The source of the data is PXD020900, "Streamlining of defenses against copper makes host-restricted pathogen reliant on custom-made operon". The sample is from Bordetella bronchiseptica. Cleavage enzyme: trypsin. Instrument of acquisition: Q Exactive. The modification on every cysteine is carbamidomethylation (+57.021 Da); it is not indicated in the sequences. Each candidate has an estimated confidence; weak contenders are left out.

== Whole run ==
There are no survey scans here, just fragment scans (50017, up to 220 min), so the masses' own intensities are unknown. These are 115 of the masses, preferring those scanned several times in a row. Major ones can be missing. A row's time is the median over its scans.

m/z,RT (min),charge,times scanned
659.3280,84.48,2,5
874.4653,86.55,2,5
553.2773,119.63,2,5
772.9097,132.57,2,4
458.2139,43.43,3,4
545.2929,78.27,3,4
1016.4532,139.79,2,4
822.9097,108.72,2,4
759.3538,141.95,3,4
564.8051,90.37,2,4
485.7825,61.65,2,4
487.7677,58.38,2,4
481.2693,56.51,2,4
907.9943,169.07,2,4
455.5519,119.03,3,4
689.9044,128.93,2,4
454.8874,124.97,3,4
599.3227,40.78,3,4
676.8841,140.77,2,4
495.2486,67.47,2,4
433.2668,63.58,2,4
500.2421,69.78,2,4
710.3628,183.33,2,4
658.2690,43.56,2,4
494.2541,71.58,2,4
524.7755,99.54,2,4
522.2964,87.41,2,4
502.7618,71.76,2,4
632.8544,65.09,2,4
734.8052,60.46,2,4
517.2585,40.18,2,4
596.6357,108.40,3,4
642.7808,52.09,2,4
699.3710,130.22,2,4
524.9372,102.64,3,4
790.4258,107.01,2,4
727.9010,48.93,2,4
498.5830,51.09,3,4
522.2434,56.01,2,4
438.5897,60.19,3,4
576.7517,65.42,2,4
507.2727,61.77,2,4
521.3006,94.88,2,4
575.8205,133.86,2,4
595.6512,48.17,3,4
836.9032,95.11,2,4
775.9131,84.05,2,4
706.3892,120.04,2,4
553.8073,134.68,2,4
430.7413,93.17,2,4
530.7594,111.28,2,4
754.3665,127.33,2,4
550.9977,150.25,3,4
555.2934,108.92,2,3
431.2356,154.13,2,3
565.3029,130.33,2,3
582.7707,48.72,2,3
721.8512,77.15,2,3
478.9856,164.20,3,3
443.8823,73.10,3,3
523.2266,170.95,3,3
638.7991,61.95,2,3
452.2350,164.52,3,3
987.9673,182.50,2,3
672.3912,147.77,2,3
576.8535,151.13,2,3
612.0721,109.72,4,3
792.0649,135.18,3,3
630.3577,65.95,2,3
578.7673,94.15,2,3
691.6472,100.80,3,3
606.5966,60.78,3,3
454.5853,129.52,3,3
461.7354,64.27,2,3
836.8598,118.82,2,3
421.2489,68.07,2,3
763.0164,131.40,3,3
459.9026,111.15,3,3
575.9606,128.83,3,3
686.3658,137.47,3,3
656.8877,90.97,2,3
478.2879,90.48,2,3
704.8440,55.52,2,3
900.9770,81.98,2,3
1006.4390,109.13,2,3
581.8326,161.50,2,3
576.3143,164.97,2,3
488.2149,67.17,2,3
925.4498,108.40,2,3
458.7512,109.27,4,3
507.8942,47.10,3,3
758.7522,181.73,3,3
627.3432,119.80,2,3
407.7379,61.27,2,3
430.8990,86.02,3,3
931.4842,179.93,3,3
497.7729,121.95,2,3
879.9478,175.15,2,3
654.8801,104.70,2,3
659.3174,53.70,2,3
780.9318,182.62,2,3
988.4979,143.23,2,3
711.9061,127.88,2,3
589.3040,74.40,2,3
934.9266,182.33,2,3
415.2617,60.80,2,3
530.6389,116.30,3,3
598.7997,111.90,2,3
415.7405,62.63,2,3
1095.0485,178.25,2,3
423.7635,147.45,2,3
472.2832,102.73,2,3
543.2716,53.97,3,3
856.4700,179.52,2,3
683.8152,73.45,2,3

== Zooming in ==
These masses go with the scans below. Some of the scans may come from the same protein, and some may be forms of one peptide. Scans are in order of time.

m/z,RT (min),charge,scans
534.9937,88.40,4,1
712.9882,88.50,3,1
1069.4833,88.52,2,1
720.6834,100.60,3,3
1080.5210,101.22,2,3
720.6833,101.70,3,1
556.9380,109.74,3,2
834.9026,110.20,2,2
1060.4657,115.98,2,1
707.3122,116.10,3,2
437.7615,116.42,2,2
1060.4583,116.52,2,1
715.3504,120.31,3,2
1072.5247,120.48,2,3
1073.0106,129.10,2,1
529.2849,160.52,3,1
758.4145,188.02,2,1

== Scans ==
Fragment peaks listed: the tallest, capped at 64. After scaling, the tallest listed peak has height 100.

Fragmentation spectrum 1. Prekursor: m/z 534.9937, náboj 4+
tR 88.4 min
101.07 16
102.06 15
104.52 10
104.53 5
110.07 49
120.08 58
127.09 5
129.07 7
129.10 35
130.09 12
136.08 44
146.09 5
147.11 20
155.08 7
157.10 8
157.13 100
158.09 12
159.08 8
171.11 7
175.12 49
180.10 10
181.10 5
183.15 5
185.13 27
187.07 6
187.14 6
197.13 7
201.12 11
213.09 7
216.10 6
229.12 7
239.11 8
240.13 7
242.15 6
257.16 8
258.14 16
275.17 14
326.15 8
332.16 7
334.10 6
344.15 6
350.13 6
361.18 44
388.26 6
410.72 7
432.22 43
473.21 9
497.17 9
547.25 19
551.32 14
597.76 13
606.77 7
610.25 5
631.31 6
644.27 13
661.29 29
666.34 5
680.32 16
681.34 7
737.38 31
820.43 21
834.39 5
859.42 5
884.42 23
Top hit: QQHGFGSHTYSFVNDAGER (fairly confident, 90%)
From: Catalase (katA, P0A324)
Fragment matches:
a1: 101.07
imm E: 102.06
imm H: 110.07
imm F: 120.08
int. AG: 129.07
imm Y: 136.08
y1-NH3: 158.09
int. DA-CO: 159.08
y1: 175.12
y3 2+: 181.10
int. DA: 187.07
b2-H2O: 239.11
int. SHT: 326.15
y3-NH3: 344.15
y3: 361.18
y4: 432.22
y5: 547.25
b11-H2O 2+: 606.77
y6-NH3: 644.27
y6: 661.29

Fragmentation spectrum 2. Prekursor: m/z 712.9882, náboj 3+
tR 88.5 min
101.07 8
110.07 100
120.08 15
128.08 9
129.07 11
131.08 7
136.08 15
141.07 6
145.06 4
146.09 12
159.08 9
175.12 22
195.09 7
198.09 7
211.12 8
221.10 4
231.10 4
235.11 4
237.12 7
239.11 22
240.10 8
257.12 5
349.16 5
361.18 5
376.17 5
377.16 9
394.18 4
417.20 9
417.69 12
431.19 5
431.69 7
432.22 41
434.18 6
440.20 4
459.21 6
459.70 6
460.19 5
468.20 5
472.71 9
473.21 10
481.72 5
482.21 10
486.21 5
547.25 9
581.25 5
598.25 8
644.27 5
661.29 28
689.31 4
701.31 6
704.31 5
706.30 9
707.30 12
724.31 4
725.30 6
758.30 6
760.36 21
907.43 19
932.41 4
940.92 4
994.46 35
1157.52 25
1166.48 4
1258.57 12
Same neutral mass as scan 1, at another charge and at about the same time. The peaks in common include that scan's y1, y3, y4, y5 and y6.
Top hit: QQHGFGSHTYSFVNDAGER (confident, 99%)
From: Catalase (katA, P0A324)
Fragment matches:
a1: 101.07
imm H: 110.07
imm F: 120.08
int. AG: 129.07
imm Y: 136.08
int. GS: 145.06
y1: 175.12
int. HG: 195.09
int. SF: 235.11
b2-H2O: 239.11
b2-NH3: 240.10
b2: 257.12
y3: 361.18
b3-H2O: 376.17
b3-NH3: 377.16
b3: 394.18
b8-H2O 2+: 431.19
b8-NH3 2+: 431.69
y4: 432.22
b4-NH3: 434.18
b8 2+: 440.20
b9-H2O 2+: 481.72
b9-NH3 2+: 482.21
y5: 547.25
b5-NH3: 581.25
y6-NH3: 644.27
y6: 661.29
b12 2+: 689.31
b7-H2O: 724.31
b7-NH3: 725.30
y7: 760.36
y8: 907.43
y17-NH3 2+: 932.41
y17 2+: 940.92
y9: 994.46
y10: 1157.52
y11: 1258.57

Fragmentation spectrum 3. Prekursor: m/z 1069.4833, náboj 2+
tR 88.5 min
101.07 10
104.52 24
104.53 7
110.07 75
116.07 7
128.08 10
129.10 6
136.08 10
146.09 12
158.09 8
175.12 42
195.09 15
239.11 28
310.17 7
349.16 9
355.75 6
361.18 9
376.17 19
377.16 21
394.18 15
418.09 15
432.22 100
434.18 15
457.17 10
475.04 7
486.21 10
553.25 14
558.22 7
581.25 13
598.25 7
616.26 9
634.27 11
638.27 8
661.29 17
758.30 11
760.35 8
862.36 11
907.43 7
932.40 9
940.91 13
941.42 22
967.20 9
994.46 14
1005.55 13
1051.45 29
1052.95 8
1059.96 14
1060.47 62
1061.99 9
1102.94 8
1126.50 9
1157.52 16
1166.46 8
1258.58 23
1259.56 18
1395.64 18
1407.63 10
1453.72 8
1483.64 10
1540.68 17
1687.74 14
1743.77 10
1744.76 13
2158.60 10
Top hit: QQHGFGSHTYSFVNDAGER via the M+1 peak (confident, 99%)
From: Catalase (katA, P0A324)
Fragment matches:
a1: 101.07
imm H: 110.07
imm Y: 136.08
y1-NH3: 158.09
y1: 175.12
int. HG: 195.09
b2-H2O: 239.11
y3: 361.18
b3-H2O: 376.17
b3-NH3: 377.16
b3: 394.18
y4: 432.22
b4-NH3: 434.18
b5-NH3: 581.25
b6-NH3: 638.27
y6: 661.29
y7: 760.35
b8-NH3: 862.36
y8: 907.43
y17-NH3 2+: 932.40
y17 2+: 940.91
y17 2+ M+1: 941.42
y9: 994.46
p-H2O 2+: 1059.96
p-NH3 2+: 1060.47
y10: 1157.52
y11: 1258.58
y12: 1395.64
b15-H2O: 1687.74
y16: 1743.77
y16 M+1: 1744.76

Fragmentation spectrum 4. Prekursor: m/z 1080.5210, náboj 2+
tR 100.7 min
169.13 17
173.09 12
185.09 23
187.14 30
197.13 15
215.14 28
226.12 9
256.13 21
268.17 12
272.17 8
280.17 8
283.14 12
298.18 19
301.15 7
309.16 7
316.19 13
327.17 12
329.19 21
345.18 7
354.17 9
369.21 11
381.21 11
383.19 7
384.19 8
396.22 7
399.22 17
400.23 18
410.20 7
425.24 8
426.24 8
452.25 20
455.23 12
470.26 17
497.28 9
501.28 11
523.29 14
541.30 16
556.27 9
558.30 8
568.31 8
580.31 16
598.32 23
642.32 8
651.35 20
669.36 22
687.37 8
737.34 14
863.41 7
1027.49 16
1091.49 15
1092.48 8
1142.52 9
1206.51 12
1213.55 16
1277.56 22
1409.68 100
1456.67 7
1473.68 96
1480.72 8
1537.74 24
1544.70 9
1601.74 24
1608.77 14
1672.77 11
Top hit: TLTTAAGAPVADNNNTM(+15.99)TAGPR (confident, 99%)
From: Catalase (katA, P0A324)
Fragment matches:
int. TA: 173.09
a2: 187.14
b2-H2O: 197.13
b2: 215.14
int. GAP: 226.12
int. APV: 268.17
y2: 272.17
b3-H2O: 298.18
int. TAAG: 301.15
b3: 316.19
int. TAGP: 327.17
y3: 329.19
int. TTAA: 345.18
b4-H2O: 399.22
y4: 400.23
b5-H2O: 470.26
y5: 501.28
b6-H2O: 541.30
b7-H2O: 598.32
b8-H2O: 669.36
b8: 687.37
y14 2+: 737.34
y8: 863.41
y10-CH4SO: 1027.49
y10: 1091.49
y11-CH4SO: 1142.52
y11: 1206.51
y12-CH4SO: 1213.55
y12: 1277.56
y14-CH4SO: 1409.68
y14: 1473.68
y15-CH4SO: 1480.72
y16-CH4SO: 1537.74
y15: 1544.70
y16: 1601.74
y17-CH4SO: 1608.77
y17: 1672.77

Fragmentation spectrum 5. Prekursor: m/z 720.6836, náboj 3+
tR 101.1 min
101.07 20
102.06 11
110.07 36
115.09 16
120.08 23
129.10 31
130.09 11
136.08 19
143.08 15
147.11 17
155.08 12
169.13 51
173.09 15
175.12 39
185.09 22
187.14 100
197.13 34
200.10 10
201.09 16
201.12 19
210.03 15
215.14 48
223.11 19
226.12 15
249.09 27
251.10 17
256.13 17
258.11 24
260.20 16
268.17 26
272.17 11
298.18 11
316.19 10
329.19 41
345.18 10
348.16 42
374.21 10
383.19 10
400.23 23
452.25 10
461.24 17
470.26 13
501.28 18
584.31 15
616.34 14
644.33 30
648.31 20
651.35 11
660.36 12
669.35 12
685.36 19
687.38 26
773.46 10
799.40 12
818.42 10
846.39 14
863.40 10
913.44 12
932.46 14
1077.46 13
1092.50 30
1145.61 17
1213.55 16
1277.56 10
Same neutral mass as scan 4, in a different charge state and at about the same time. The peaks in common include scan 4's b3, b8, y2, y3, y4, y5, y8 and y12.
Top hit: TLTTAAGAPVADNNNTM(+15.99)TAGPR (confident, 99%)
From: Catalase (katA, P0A324)
Fragment matches:
y1: 175.12
a2: 187.14
b2-H2O: 197.13
int. AAG: 200.10
b2: 215.14
int. GAP: 226.12
int. APV: 268.17
y2: 272.17
b3-H2O: 298.18
b3: 316.19
y3: 329.19
int. TTAA: 345.18
int. PVAD: 383.19
y4: 400.23
b5-H2O: 470.26
y5: 501.28
y6-CH4SO: 584.31
b7: 616.34
y6: 648.31
b8-H2O: 669.35
y7-CH4SO: 685.36
b8: 687.38
y8-NH3: 846.39
y8: 863.40
y12-CH4SO: 1213.55
y12: 1277.56

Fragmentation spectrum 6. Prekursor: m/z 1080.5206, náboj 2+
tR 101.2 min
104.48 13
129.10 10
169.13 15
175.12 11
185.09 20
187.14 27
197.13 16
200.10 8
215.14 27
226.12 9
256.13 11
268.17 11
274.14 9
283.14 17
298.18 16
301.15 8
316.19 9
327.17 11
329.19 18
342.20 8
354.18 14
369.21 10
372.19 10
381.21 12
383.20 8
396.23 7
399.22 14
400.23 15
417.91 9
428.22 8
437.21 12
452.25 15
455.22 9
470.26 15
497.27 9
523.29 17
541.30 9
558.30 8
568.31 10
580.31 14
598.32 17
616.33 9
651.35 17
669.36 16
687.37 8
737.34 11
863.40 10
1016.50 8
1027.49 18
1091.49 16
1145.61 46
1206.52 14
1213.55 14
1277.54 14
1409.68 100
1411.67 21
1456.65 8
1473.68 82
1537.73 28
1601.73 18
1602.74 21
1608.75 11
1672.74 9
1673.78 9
The same precursor as scan 4. Shared peaks include that scan's y4, y8, y10, y11, y12, y14, y14 2+ and y16.
Top hit: TLTTAAGAPVADNNNTM(+15.99)TAGPR (confident, 99%)
From: Catalase (katA, P0A324)
Fragment matches:
y1: 175.12
a2: 187.14
b2-H2O: 197.13
int. AAG: 200.10
b2: 215.14
int. GAP: 226.12
int. TTA-H2O: 256.13
int. APV: 268.17
int. TTA: 274.14
b3-H2O: 298.18
int. TAAG: 301.15
b3: 316.19
int. TAGP: 327.17
y3: 329.19
b4-H2O: 399.22
y4: 400.23
b5-H2O: 470.26
b6-H2O: 541.30
b7-H2O: 598.32
b7: 616.33
b8-H2O: 669.36
b8: 687.37
y14 2+: 737.34
y8: 863.40
y10-CH4SO: 1027.49
y10: 1091.49
y11: 1206.52
y12-CH4SO: 1213.55
y12: 1277.54
y14-CH4SO: 1409.68
b15: 1411.67
y14-NH3: 1456.65
y14: 1473.68
y16-CH4SO: 1537.73
y16: 1601.73
y16 M+1: 1602.74

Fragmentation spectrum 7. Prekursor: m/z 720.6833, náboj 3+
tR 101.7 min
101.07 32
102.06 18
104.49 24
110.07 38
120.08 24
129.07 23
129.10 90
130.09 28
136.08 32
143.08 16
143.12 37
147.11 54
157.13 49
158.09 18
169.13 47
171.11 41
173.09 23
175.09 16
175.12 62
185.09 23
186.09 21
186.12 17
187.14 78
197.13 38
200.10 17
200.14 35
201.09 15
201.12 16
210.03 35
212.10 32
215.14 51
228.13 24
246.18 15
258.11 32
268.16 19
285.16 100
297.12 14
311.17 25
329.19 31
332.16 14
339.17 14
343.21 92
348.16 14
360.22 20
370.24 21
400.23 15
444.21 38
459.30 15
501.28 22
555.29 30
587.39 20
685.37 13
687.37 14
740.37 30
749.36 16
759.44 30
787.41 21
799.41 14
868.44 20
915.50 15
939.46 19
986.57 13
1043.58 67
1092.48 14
Same neutral mass as scan 4, at another charge. The peaks in common include that scan's b2, b8, y3, y4 and y5.
Top hit: TLTTAAGAPVADNNNTM(+15.99)TAGPR (fairly confident, 90%)
From: Catalase (katA, P0A324)
Fragment matches:
y1-NH3: 158.09
y1: 175.12
a2: 187.14
b2-H2O: 197.13
b2: 215.14
y3: 329.19
y4: 400.23
y5: 501.28
y7-CH4SO: 685.37
b8: 687.37
y7: 749.36
y8-CH4SO: 799.41

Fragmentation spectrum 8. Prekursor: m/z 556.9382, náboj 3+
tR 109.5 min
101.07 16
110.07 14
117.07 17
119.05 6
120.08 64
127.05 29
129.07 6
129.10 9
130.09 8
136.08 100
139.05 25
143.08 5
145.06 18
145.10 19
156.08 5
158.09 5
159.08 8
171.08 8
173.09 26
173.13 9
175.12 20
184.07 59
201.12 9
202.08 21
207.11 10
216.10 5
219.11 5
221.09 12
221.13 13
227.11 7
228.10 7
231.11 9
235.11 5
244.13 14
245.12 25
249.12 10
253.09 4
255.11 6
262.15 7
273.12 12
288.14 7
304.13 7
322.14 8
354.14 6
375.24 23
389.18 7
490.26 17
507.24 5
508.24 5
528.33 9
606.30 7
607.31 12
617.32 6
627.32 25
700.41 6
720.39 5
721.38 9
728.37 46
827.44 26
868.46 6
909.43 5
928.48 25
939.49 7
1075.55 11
Top hit: GSGAYGTFTVTHDISR (confident, 99%)
From: Catalase (katA, P0A324)
Fragment matches:
int. GA-CO: 101.07
imm H: 110.07
a2: 117.07
imm F: 120.08
b2-H2O: 127.05
int. GA: 129.07
imm Y: 136.08
b2: 145.06
y1-NH3: 158.09
int. GT: 159.08
int. TV-CO: 173.13
y1: 175.12
b3-H2O: 184.07
int. TV: 201.12
b3: 202.08
int. AY-CO: 207.11
int. SGA: 216.10
int. YG: 221.09
int. TF-CO: 221.13
int. TF-H2O: 231.11
int. AY: 235.11
y2-NH3: 245.12
int. TF: 249.12
int. HD: 253.09
b4-H2O: 255.11
y2: 262.15
b4: 273.12
int. YGT-H2O: 304.13
int. YGT: 322.14
int. THD: 354.14
y3: 375.24
y4: 490.26
y11 2+: 617.32
y5: 627.32
y6: 728.37
y7: 827.44
y8: 928.48
y9: 1075.55

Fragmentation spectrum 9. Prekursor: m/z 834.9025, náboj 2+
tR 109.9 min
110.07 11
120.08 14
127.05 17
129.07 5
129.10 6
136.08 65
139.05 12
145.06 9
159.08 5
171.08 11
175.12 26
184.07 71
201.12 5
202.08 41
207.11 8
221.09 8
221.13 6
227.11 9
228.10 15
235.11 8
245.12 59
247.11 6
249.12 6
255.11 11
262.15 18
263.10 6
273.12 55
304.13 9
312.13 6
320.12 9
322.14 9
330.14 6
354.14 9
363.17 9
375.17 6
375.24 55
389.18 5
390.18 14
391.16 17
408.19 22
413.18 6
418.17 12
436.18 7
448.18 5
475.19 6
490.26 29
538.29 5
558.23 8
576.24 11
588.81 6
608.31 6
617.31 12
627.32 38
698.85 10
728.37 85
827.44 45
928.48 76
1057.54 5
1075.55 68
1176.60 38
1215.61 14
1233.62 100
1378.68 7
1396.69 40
The same neutral mass as scan 8, at another charge and at about the same time. Recurring here: that scan's y3, y4, y5, y6, y7, y8, y9 and y11 2+.
Top hit: GSGAYGTFTVTHDISR (confident, 99%)
From: Catalase (katA, P0A324)
Fragment matches:
imm H: 110.07
imm F: 120.08
b2-H2O: 127.05
int. GA: 129.07
imm Y: 136.08
b2: 145.06
int. GT: 159.08
y1: 175.12
b3-H2O: 184.07
int. TV: 201.12
b3: 202.08
int. AY-CO: 207.11
int. YG: 221.09
int. TF-CO: 221.13
int. AY: 235.11
y2-NH3: 245.12
int. TF: 249.12
b4-H2O: 255.11
y2: 262.15
b4: 273.12
int. YGT-H2O: 304.13
int. YGT: 322.14
int. THD: 354.14
y3: 375.24
a5: 408.19
b5-H2O: 418.17
b5: 436.18
b6-H2O: 475.19
y4: 490.26
b7-H2O: 576.24
y10 2+: 588.81
y11-H2O 2+: 608.31
y11 2+: 617.31
y5: 627.32
y12 2+: 698.85
y6: 728.37
y7: 827.44
y8: 928.48
y9-H2O: 1057.54
y9: 1075.55
y10: 1176.60
y11-H2O: 1215.61
y11: 1233.62
y12-H2O: 1378.68
y12: 1396.69

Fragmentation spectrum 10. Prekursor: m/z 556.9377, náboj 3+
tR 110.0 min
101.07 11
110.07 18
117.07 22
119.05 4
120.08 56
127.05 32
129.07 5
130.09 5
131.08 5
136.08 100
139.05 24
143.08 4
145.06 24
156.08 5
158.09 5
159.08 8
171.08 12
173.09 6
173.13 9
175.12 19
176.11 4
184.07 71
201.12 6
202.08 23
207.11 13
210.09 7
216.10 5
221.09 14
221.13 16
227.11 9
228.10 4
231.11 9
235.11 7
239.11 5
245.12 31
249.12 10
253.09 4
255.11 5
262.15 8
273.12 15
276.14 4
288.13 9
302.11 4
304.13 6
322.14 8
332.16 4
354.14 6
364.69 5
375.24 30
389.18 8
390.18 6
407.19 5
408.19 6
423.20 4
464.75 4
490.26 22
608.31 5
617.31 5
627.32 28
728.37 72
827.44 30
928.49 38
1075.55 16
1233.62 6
Same neutral mass as scan 9, at another charge and at about the same time. The peaks in common include scan 9's y4, y5, y6, y7, y8, y9, y11 and y11 2+.
Top hit: GSGAYGTFTVTHDISR (confident, 99%)
From: Catalase (katA, P0A324)
Fragment matches:
int. GA-CO: 101.07
imm H: 110.07
a2: 117.07
imm F: 120.08
b2-H2O: 127.05
int. GA: 129.07
int. GT-CO: 131.08
imm Y: 136.08
b2: 145.06
y1-NH3: 158.09
int. GT: 159.08
int. TV-CO: 173.13
y1: 175.12
b3-H2O: 184.07
int. TV: 201.12
b3: 202.08
int. AY-CO: 207.11
int. SGA: 216.10
int. YG: 221.09
int. TF-CO: 221.13
int. TF-H2O: 231.11
int. AY: 235.11
int. TH: 239.11
y2-NH3: 245.12
int. TF: 249.12
int. HD: 253.09
b4-H2O: 255.11
y2: 262.15
b4: 273.12
int. YGT-H2O: 304.13
int. YGT: 322.14
int. THD: 354.14
y6 2+: 364.69
y3: 375.24
int. GTFT: 407.19
y8 2+: 464.75
y4: 490.26
y11-H2O 2+: 608.31
y11 2+: 617.31
y5: 627.32
y6: 728.37
y7: 827.44
y8: 928.49
y9: 1075.55
y11: 1233.62

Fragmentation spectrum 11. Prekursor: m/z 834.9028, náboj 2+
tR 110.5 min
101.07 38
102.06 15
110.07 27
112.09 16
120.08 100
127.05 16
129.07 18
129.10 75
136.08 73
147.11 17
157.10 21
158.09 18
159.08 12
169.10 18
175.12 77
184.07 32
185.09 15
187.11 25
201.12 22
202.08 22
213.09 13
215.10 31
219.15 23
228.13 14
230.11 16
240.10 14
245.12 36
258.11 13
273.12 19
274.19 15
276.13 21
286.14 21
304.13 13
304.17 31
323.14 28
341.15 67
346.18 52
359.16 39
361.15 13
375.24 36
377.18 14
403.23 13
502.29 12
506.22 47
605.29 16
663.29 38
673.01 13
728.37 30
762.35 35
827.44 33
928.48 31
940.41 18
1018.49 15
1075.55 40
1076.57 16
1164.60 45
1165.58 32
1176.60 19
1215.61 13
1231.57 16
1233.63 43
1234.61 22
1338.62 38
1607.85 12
The same neutral mass as scan 10, at another charge and at about the same time. Shared peaks include that scan's b4, y1, y3, y6, y7, y8, y9 and y11.
Top hit: GSGAYGTFTVTHDISR (confident, 99%)
From: Catalase (katA, P0A324)
Fragment matches:
imm H: 110.07
imm R-NH3: 112.09
imm F: 120.08
b2-H2O: 127.05
imm Y: 136.08
y1-NH3: 158.09
y1: 175.12
b3-H2O: 184.07
b3: 202.08
y2-NH3: 245.12
b4: 273.12
y3: 375.24
y6: 728.37
y7: 827.44
y8: 928.48
y9: 1075.55
y10: 1176.60
y11-H2O: 1215.61
y11: 1233.63

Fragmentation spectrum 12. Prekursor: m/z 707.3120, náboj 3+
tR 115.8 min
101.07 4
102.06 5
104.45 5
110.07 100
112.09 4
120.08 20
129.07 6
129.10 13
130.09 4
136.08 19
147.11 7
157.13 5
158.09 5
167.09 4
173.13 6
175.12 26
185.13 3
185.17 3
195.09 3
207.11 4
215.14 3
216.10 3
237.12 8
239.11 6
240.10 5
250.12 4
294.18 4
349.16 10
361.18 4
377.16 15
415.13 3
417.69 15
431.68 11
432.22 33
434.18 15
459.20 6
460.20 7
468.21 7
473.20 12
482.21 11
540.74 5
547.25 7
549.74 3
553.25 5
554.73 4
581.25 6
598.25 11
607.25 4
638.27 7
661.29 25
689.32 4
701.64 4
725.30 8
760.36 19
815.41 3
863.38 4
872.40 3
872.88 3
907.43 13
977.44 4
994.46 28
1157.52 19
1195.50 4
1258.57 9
Against scan 2, the neutral mass is about 17.03 Da lighter. The peaks in common include that scan's y4, y5, y6, y7, y8, y9, y10 and y11. Shifted by that mass, divided by the ion's charge: that scan's b2 to 240.10, b3 to 377.16, b8 2+ to 431.68.
Top hit: (-17.03)-QQHGFGSHTYSFVNDAGER (confident, 99%)
From: Catalase (katA, P0A324)
Fragment matches:
imm Q: 101.07
imm E: 102.06
imm H: 110.07
imm R-NH3: 112.09
imm F: 120.08
int. AG: 129.07
imm Y: 136.08
y1-NH3: 158.09
int. HG-CO: 167.09
y1: 175.12
int. HG: 195.09
int. HT: 239.11
b2: 240.10
a3: 349.16
y3: 361.18
b3: 377.16
b8 2+: 431.68
y4: 432.22
b4: 434.18
b9-H2O 2+: 473.20
b9 2+: 482.21
y5: 547.25
a5: 553.25
b10-H2O 2+: 554.73
b5: 581.25
b11-H2O 2+: 598.25
b11 2+: 607.25
b6: 638.27
y6: 661.29
y12-H2O 2+: 689.32
p-NH3 3+: 701.64
b7: 725.30
y7: 760.36
y16-H2O 2+: 863.38
y16 2+: 872.40
y8: 907.43
y9-NH3: 977.44
y9: 994.46
y10: 1157.52
b11-H2O: 1195.50
y11: 1258.57

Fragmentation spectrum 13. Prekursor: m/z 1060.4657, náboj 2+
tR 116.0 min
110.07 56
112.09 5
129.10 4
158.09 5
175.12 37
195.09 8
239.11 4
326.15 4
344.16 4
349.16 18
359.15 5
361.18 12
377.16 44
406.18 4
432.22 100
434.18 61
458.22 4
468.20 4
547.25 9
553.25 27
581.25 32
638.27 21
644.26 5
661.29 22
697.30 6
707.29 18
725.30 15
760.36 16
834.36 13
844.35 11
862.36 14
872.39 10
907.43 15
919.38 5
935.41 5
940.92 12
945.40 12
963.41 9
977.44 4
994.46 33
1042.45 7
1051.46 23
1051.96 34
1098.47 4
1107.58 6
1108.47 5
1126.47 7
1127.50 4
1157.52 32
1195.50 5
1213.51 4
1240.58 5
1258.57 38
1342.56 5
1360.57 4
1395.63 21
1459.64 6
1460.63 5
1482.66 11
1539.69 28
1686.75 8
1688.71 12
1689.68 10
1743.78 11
The same neutral mass as scan 12, at another charge and at about the same time. Shared peaks include scan 12's y5, y6, y7, y8, y9, y10, y11 and y16 2+.
Top hit: (-17.03)-QQHGFGSHTYSFVNDAGER (confident, 99%)
From: Catalase (katA, P0A324)
Fragment matches:
imm H: 110.07
imm R-NH3: 112.09
y1-NH3: 158.09
y1: 175.12
int. HG: 195.09
int. HT: 239.11
int. SHT: 326.15
y3-NH3: 344.16
a3: 349.16
b3-H2O: 359.15
y3: 361.18
b3: 377.16
a4: 406.18
y4: 432.22
b4: 434.18
y5: 547.25
a5: 553.25
b5: 581.25
b6: 638.27
y6-NH3: 644.26
y6: 661.29
a7: 697.30
b7-H2O: 707.29
b7: 725.30
y7: 760.36
a8: 834.36
b8-H2O: 844.35
b8: 862.36
y16 2+: 872.39
y8: 907.43
a9: 935.41
y17 2+: 940.92
b9-H2O: 945.40
b9: 963.41
y9-NH3: 977.44
y9: 994.46
p-H2O 2+: 1051.46
p-NH3 2+: 1051.96
a10: 1098.47
b10: 1126.47
y10: 1157.52
b11-H2O: 1195.50
b11: 1213.51
y11: 1258.57
b12-H2O: 1342.56
b12: 1360.57
y12: 1395.63
b13: 1459.64
y13: 1482.66
y14: 1539.69
y15: 1686.75
b15: 1688.71
y16: 1743.78

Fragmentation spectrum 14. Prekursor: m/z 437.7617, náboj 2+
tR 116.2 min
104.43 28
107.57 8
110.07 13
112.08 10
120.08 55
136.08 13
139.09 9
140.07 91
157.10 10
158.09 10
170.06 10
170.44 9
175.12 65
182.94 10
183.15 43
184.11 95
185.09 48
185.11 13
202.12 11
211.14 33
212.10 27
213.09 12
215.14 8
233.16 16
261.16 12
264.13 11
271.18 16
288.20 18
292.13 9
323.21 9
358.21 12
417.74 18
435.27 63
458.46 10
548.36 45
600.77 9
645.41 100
Top hit: QTPLFLR (confident, 99%)
From: Catalase (katA, P0A324)
Fragment matches:
imm F: 120.08
y1-NH3: 158.09
y1: 175.12
int. PL-CO: 183.15
a2: 202.12
int. PL: 211.14
b2-H2O: 212.10
b2-NH3: 213.09
int. LF-CO: 233.16
int. LF: 261.16
y2-NH3: 271.18
y2: 288.20
y5 2+: 323.21
int. PLF: 358.21
y3: 435.27
y4: 548.36
y5: 645.41

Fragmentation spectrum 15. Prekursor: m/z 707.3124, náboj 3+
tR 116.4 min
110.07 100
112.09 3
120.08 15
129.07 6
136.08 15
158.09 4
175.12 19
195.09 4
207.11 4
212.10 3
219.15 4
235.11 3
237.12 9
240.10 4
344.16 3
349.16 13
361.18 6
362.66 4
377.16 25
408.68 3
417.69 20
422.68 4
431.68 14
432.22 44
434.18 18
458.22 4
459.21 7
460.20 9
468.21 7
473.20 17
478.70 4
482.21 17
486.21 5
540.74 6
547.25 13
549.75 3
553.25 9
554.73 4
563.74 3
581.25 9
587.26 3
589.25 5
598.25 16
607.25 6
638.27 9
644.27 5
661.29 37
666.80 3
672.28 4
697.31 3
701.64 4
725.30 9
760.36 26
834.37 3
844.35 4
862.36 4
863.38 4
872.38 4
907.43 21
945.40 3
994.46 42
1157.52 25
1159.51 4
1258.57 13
Same precursor as scan 12. Recurring here: that scan's y5, y6, y7, y8, y9, y10, y11 and y16 2+.
Top hit: (-17.03)-QQHGFGSHTYSFVNDAGER (confident, 99%)
From: Catalase (katA, P0A324)
Fragment matches:
imm H: 110.07
imm R-NH3: 112.09
imm F: 120.08
int. AG: 129.07
imm Y: 136.08
y1-NH3: 158.09
y1: 175.12
int. HG: 195.09
int. SF-CO: 207.11
a2: 212.10
int. SF: 235.11
b2: 240.10
y3-NH3: 344.16
a3: 349.16
y3: 361.18
b3: 377.16
b8-H2O 2+: 422.68
b8 2+: 431.68
y4: 432.22
b4: 434.18
b9-H2O 2+: 473.20
b9 2+: 482.21
y5: 547.25
a5: 553.25
b10-H2O 2+: 554.73
b10 2+: 563.74
b5: 581.25
b11-H2O 2+: 598.25
b11 2+: 607.25
b6: 638.27
y6-NH3: 644.27
y6: 661.29
b12-NH3 2+: 672.28
a7: 697.31
p-NH3 3+: 701.64
b7: 725.30
y7: 760.36
a8: 834.37
b8-H2O: 844.35
b8: 862.36
y16-H2O 2+: 863.38
y16 2+: 872.38
y8: 907.43
b9-H2O: 945.40
y9: 994.46
y10: 1157.52
y11: 1258.57

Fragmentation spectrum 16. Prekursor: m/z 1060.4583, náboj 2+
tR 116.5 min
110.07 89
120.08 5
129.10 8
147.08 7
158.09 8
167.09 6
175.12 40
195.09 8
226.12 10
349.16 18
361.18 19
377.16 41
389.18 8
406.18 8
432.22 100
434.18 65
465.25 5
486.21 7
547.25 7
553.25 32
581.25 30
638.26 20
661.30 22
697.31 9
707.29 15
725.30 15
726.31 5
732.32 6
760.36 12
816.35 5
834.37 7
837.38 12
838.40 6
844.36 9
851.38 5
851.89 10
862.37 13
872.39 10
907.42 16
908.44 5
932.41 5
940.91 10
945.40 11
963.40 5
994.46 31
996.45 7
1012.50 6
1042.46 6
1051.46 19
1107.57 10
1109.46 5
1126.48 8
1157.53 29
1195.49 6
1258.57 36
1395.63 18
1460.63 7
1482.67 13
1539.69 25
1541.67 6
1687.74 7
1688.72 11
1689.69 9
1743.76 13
Same neutral mass as scan 12, at another charge. Shared peaks include scan 12's y5, y6, y7, y8, y9, y10, y11 and y16 2+.
Top hit: (-17.03)-QQHGFGSHTYSFVNDAGER (fairly confident, 90%)
From: Catalase (katA, P0A324)
Fragment matches:
imm H: 110.07
imm F: 120.08
y1-NH3: 158.09
int. HG-CO: 167.09
y1: 175.12
int. HG: 195.09
a3: 349.16
y3: 361.18
b3: 377.16
a4: 406.18
y4: 432.22
b4: 434.18
y5: 547.25
a5: 553.25
b5: 581.25
b6: 638.26
y6: 661.30
b7-H2O: 707.29
b7: 725.30
y7: 760.36
a8: 834.37
b8-H2O: 844.36
b8: 862.37
y16 2+: 872.39
y8: 907.42
y17-NH3 2+: 932.41
y17 2+: 940.91
b9-H2O: 945.40
b9: 963.40
y9: 994.46
p-H2O 2+: 1051.46
b10-NH3: 1109.46
b10: 1126.48
y10: 1157.53
b11-H2O: 1195.49
y11: 1258.57
y12: 1395.63
y13: 1482.67
y14: 1539.69
b15: 1688.72
y16: 1743.76

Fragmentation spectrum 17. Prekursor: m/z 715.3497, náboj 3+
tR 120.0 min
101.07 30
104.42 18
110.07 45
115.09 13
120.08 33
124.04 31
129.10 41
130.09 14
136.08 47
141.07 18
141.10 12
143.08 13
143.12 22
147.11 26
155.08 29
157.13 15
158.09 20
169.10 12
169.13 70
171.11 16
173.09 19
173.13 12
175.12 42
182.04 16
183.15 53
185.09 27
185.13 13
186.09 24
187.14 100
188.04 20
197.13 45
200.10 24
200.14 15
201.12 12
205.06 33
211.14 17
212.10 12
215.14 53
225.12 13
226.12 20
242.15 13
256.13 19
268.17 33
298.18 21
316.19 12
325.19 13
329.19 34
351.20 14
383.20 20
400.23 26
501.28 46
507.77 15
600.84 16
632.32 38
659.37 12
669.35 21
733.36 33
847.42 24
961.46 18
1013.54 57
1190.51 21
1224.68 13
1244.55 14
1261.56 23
Compared with scan 6, the neutral mass is about 16.00 Da lighter. The peaks in common include scan 6's b2, b3, y1, y3 and y4. Moved by the same mass: that scan's y8 to 847.42, y11 to 1190.51, y12 to 1261.56.
Top hit: TLTTAAGAPVADNNNTMTAGPR (confident, 99%)
From: Catalase (katA, P0A324)
Fragment matches:
y1-NH3: 158.09
y1: 175.12
a2: 187.14
b2-H2O: 197.13
int. AAG: 200.10
b2: 215.14
int. GAP: 226.12
int. APV: 268.17
b3-H2O: 298.18
b3: 316.19
int. GAPV: 325.19
y3: 329.19
int. PVAD: 383.20
y4: 400.23
y5: 501.28
y6: 632.32
b8-H2O: 669.35
y7: 733.36
y8: 847.42
y9: 961.46
y11: 1190.51
y12-NH3: 1244.55
y12: 1261.56

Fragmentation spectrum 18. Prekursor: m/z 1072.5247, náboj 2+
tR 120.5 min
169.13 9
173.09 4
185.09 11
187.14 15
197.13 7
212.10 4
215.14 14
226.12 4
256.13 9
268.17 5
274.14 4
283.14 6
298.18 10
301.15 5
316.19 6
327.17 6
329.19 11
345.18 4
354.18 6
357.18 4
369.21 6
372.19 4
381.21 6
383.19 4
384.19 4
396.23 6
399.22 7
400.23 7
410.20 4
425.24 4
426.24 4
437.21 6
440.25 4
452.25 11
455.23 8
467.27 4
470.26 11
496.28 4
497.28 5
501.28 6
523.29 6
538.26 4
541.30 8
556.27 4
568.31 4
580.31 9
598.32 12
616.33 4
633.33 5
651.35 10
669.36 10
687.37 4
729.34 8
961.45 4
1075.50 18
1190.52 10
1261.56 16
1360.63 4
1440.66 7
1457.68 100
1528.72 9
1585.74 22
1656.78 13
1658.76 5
Same neutral mass as scan 17, in a different charge state and at about the same time. Shared peaks include that scan's b2, b3, y3, y4, y5, y9, y11 and y12.
Top hit: TLTTAAGAPVADNNNTMTAGPR (confident, 99%)
From: Catalase (katA, P0A324)
Fragment matches:
int. TA: 173.09
a2: 187.14
b2-H2O: 197.13
b2: 215.14
int. GAP: 226.12
int. TTA-H2O: 256.13
int. APV: 268.17
int. TTA: 274.14
b3-H2O: 298.18
int. TAAG: 301.15
b3: 316.19
int. TAGP: 327.17
y3: 329.19
int. TTAA: 345.18
int. PVAD: 383.19
b4-H2O: 399.22
y4: 400.23
b5-H2O: 470.26
y5: 501.28
b6-H2O: 541.30
b7-H2O: 598.32
b7: 616.33
b8-H2O: 669.36
b8: 687.37
y14 2+: 729.34
y9: 961.45
y10: 1075.50
y11: 1190.52
y12: 1261.56
y13: 1360.63
y14-NH3: 1440.66
y14: 1457.68
y15: 1528.72
y16: 1585.74
y17: 1656.78

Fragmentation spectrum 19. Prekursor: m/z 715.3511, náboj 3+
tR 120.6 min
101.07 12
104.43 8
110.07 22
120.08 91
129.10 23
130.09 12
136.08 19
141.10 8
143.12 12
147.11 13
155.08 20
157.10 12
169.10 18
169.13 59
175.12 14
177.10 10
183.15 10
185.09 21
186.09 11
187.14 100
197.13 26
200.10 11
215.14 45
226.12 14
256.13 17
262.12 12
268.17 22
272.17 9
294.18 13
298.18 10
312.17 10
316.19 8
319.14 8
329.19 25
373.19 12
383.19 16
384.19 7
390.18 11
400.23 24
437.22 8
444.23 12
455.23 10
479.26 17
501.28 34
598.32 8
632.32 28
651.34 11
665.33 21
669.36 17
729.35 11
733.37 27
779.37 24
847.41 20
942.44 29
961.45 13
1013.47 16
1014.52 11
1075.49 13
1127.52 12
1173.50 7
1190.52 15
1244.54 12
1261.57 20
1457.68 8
The same neutral mass as scan 18, in a different charge state and at about the same time. Shared peaks include scan 18's y4, y5, y9, y10, y11, y12, y14 and y14 2+.
Top hit: TLTTAAGAPVADNNNTMTAGPR (confident, 99%)
From: Catalase (katA, P0A324)
Fragment matches:
int. AP-CO: 141.10
int. GP: 155.08
int. AP: 169.10
y1: 175.12
a2: 187.14
b2-H2O: 197.13
int. AAG: 200.10
b2: 215.14
int. GAP: 226.12
int. APV: 268.17
y2: 272.17
b3-H2O: 298.18
y3-NH3: 312.17
b3: 316.19
y3: 329.19
int. PVAD: 383.19
y4: 400.23
y5: 501.28
b7-H2O: 598.32
y6: 632.32
b8-H2O: 669.36
y14 2+: 729.35
y7: 733.37
y8: 847.41
y9: 961.45
y21-NH3 2+: 1013.47
y10: 1075.49
y11-NH3: 1173.50
y11: 1190.52
y12-NH3: 1244.54
y12: 1261.57
y14: 1457.68

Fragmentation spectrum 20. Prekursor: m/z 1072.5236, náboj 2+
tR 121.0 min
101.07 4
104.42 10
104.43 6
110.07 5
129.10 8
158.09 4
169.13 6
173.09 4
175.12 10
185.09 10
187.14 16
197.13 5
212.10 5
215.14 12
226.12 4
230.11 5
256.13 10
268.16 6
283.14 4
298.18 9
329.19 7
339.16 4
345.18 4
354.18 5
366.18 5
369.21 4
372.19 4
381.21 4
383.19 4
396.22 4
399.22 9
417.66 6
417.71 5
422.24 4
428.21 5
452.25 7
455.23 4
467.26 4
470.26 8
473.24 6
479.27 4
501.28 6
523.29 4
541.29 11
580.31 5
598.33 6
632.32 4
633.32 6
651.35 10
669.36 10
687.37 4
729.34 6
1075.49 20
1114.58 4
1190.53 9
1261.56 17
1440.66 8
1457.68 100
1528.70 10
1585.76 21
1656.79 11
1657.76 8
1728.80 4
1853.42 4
The same neutral mass as scan 19, at another charge and at about the same time. The peaks in common include scan 19's y3, y5, y6, y10, y11, y12, y14 and y14 2+.
Top hit: TLTTAAGAPVADNNNTMTAGPR (confident, 99%)
From: Catalase (katA, P0A324)
Fragment matches:
y1-NH3: 158.09
int. TA: 173.09
y1: 175.12
a2: 187.14
b2-H2O: 197.13
int. TAG-H2O: 212.10
b2: 215.14
int. GAP: 226.12
int. TAG: 230.11
int. APV: 268.16
b3-H2O: 298.18
y3: 329.19
int. TTAA: 345.18
int. PVAD: 383.19
b4-H2O: 399.22
b5-H2O: 470.26
y5: 501.28
b6-H2O: 541.29
b7-H2O: 598.33
y6: 632.32
b8-H2O: 669.36
b8: 687.37
y14 2+: 729.34
y10: 1075.49
y11: 1190.53
y12: 1261.56
y14-NH3: 1440.66
y14: 1457.68
y15: 1528.70
y16: 1585.76
y17: 1656.79

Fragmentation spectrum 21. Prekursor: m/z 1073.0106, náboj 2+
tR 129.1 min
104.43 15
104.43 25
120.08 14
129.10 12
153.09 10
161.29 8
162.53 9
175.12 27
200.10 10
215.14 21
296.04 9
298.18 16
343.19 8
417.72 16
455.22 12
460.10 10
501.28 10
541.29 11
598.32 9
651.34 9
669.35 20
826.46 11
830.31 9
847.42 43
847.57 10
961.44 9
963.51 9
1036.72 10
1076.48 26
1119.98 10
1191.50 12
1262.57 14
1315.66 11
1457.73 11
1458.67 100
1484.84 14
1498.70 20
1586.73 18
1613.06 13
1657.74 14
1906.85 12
Against scan 18, the neutral mass is about 0.97 Da heavier. Shared peaks include that scan's b2 and y5. Shifted by that mass: scan 18's y10 to 1076.48, y11 to 1191.50, y14 to 1458.67, y16 to 1586.73, y17 to 1657.74.
Top hit: TLTTAAGAPVADNN(+0.98)NTMTAGPR (tentative, 55%); or TLTTAAGAPVADN(+0.98)NNTMTAGPR (doubtful, 30%)
The doubt is over which residue is modified.
From: Catalase (katA, P0A324)
Fragment matches (top candidate):
y1: 175.12
int. AAG: 200.10
b2: 215.14
b3-H2O: 298.18
y5: 501.28
b6-H2O: 541.29
b7-H2O: 598.32
b8-H2O: 669.35
y8: 847.42
y10: 1076.48
y11: 1191.50
y12: 1262.57
y14: 1458.67
y16: 1586.73
y17: 1657.74

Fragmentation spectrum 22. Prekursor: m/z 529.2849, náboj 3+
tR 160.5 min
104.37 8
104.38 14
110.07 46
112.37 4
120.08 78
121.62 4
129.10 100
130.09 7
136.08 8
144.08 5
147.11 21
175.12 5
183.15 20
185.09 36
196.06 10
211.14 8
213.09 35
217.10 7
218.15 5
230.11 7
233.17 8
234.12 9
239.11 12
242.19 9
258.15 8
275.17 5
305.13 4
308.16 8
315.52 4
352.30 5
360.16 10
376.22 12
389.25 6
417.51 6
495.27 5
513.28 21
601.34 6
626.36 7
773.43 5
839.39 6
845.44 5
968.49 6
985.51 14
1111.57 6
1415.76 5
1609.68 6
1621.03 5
Top hit: DPLKFPDFIHTQK (confident, 99%)
From: Catalase (katA, P0A324)
Fragment matches:
imm H: 110.07
imm F: 120.08
y1-H2O: 129.10
y1-NH3: 130.09
y1: 147.11
int. PL-CO: 183.15
a2: 185.09
int. PL: 211.14
b2: 213.09
int. TQ: 230.11
int. HT: 239.11
int. LK: 242.19
y2-NH3: 258.15
y2: 275.17
b3-H2O: 308.16
int. FPD: 360.16
y3: 376.22
int. LKF: 389.25
y4-H2O: 495.27
y4: 513.28
b5: 601.34
y5: 626.36
y6: 773.43
y8-NH3: 968.49
y8: 985.51

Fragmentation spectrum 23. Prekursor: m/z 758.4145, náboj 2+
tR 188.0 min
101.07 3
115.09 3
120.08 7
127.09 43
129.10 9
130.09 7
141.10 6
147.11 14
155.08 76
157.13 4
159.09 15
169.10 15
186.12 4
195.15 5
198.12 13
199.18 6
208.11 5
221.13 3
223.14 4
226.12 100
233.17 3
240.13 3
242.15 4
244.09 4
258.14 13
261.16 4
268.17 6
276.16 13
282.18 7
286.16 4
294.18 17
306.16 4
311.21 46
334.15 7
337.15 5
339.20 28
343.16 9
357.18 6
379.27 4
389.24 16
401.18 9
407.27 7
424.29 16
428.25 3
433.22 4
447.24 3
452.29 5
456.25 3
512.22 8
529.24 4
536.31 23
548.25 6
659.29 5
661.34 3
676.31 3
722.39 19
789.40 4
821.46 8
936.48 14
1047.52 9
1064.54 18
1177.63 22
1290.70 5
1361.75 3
Top hit: GPALLQDVWFLEK (confident, 99%)
From: Catalase (katA, P0A324)
Fragment matches:
imm Q: 101.07
imm F: 120.08
a2: 127.09
y1-H2O: 129.10
y1-NH3: 130.09
int. PA-CO: 141.10
y1: 147.11
b2: 155.08
imm W: 159.09
int. PA: 169.10
a3: 198.12
b3-H2O: 208.11
b3: 226.12
int. FL-CO: 233.17
int. LQ: 242.15
int. QD: 244.09
y2-H2O: 258.14
int. FL: 261.16
y2: 276.16
int. PAL: 282.18
int. VW: 286.16
int. WF-CO: 306.16
a4: 311.21
int. WF: 334.15
b4: 339.20
int. QDV: 343.16
int. LQD: 357.18
y3: 389.24
int. DVW: 401.18
a5: 424.29
int. VWF: 433.22
int. WFL: 447.24
b5: 452.29
int. LQDV: 456.25
int. QDVW: 529.24
y4: 536.31
int. DVWF: 548.25
y5: 722.39
y6: 821.46
y7: 936.48
y8-NH3: 1047.52
y8: 1064.54
y9: 1177.63
y11: 1361.75

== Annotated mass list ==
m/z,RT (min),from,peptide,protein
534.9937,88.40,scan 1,QQHGFGSHTYSFVNDAGER,katA
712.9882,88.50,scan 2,QQHGFGSHTYSFVNDAGER,katA
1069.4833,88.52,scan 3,QQHGFGSHTYSFVNDAGER via the M+1 peak,katA
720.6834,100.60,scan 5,TLTTAAGAPVADNNNTM(+15.99)TAGPR,katA
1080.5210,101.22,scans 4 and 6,TLTTAAGAPVADNNNTM(+15.99)TAGPR,katA
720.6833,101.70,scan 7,TLTTAAGAPVADNNNTM(+15.99)TAGPR,katA
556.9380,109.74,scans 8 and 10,GSGAYGTFTVTHDISR,katA
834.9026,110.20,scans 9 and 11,GSGAYGTFTVTHDISR,katA
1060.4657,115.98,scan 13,(-17.03)-QQHGFGSHTYSFVNDAGER,katA
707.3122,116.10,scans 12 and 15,(-17.03)-QQHGFGSHTYSFVNDAGER,katA
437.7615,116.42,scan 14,QTPLFLR,katA
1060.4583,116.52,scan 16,(-17.03)-QQHGFGSHTYSFVNDAGER,katA
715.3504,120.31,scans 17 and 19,TLTTAAGAPVADNNNTMTAGPR,katA
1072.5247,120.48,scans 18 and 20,TLTTAAGAPVADNNNTMTAGPR,katA
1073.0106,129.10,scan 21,TLTTAAGAPVADNN(+0.98)NTMTAGPR (site uncertain),katA
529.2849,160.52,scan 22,DPLKFPDFIHTQK,katA
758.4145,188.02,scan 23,GPALLQDVWFLEK,katA

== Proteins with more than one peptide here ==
- Scans 1, 2, 3, 4, 5, 6, 7, 8, 9, 10, 11, 12, 13, 14, 15, 16, 17, 18, 19, 20, 21, 22 and 23: 6 peptides of Catalase (katA, P0A324). These scans cover residues 8-42, 60-75, 88-94, 139-151 and 193-211 of its 482 residues.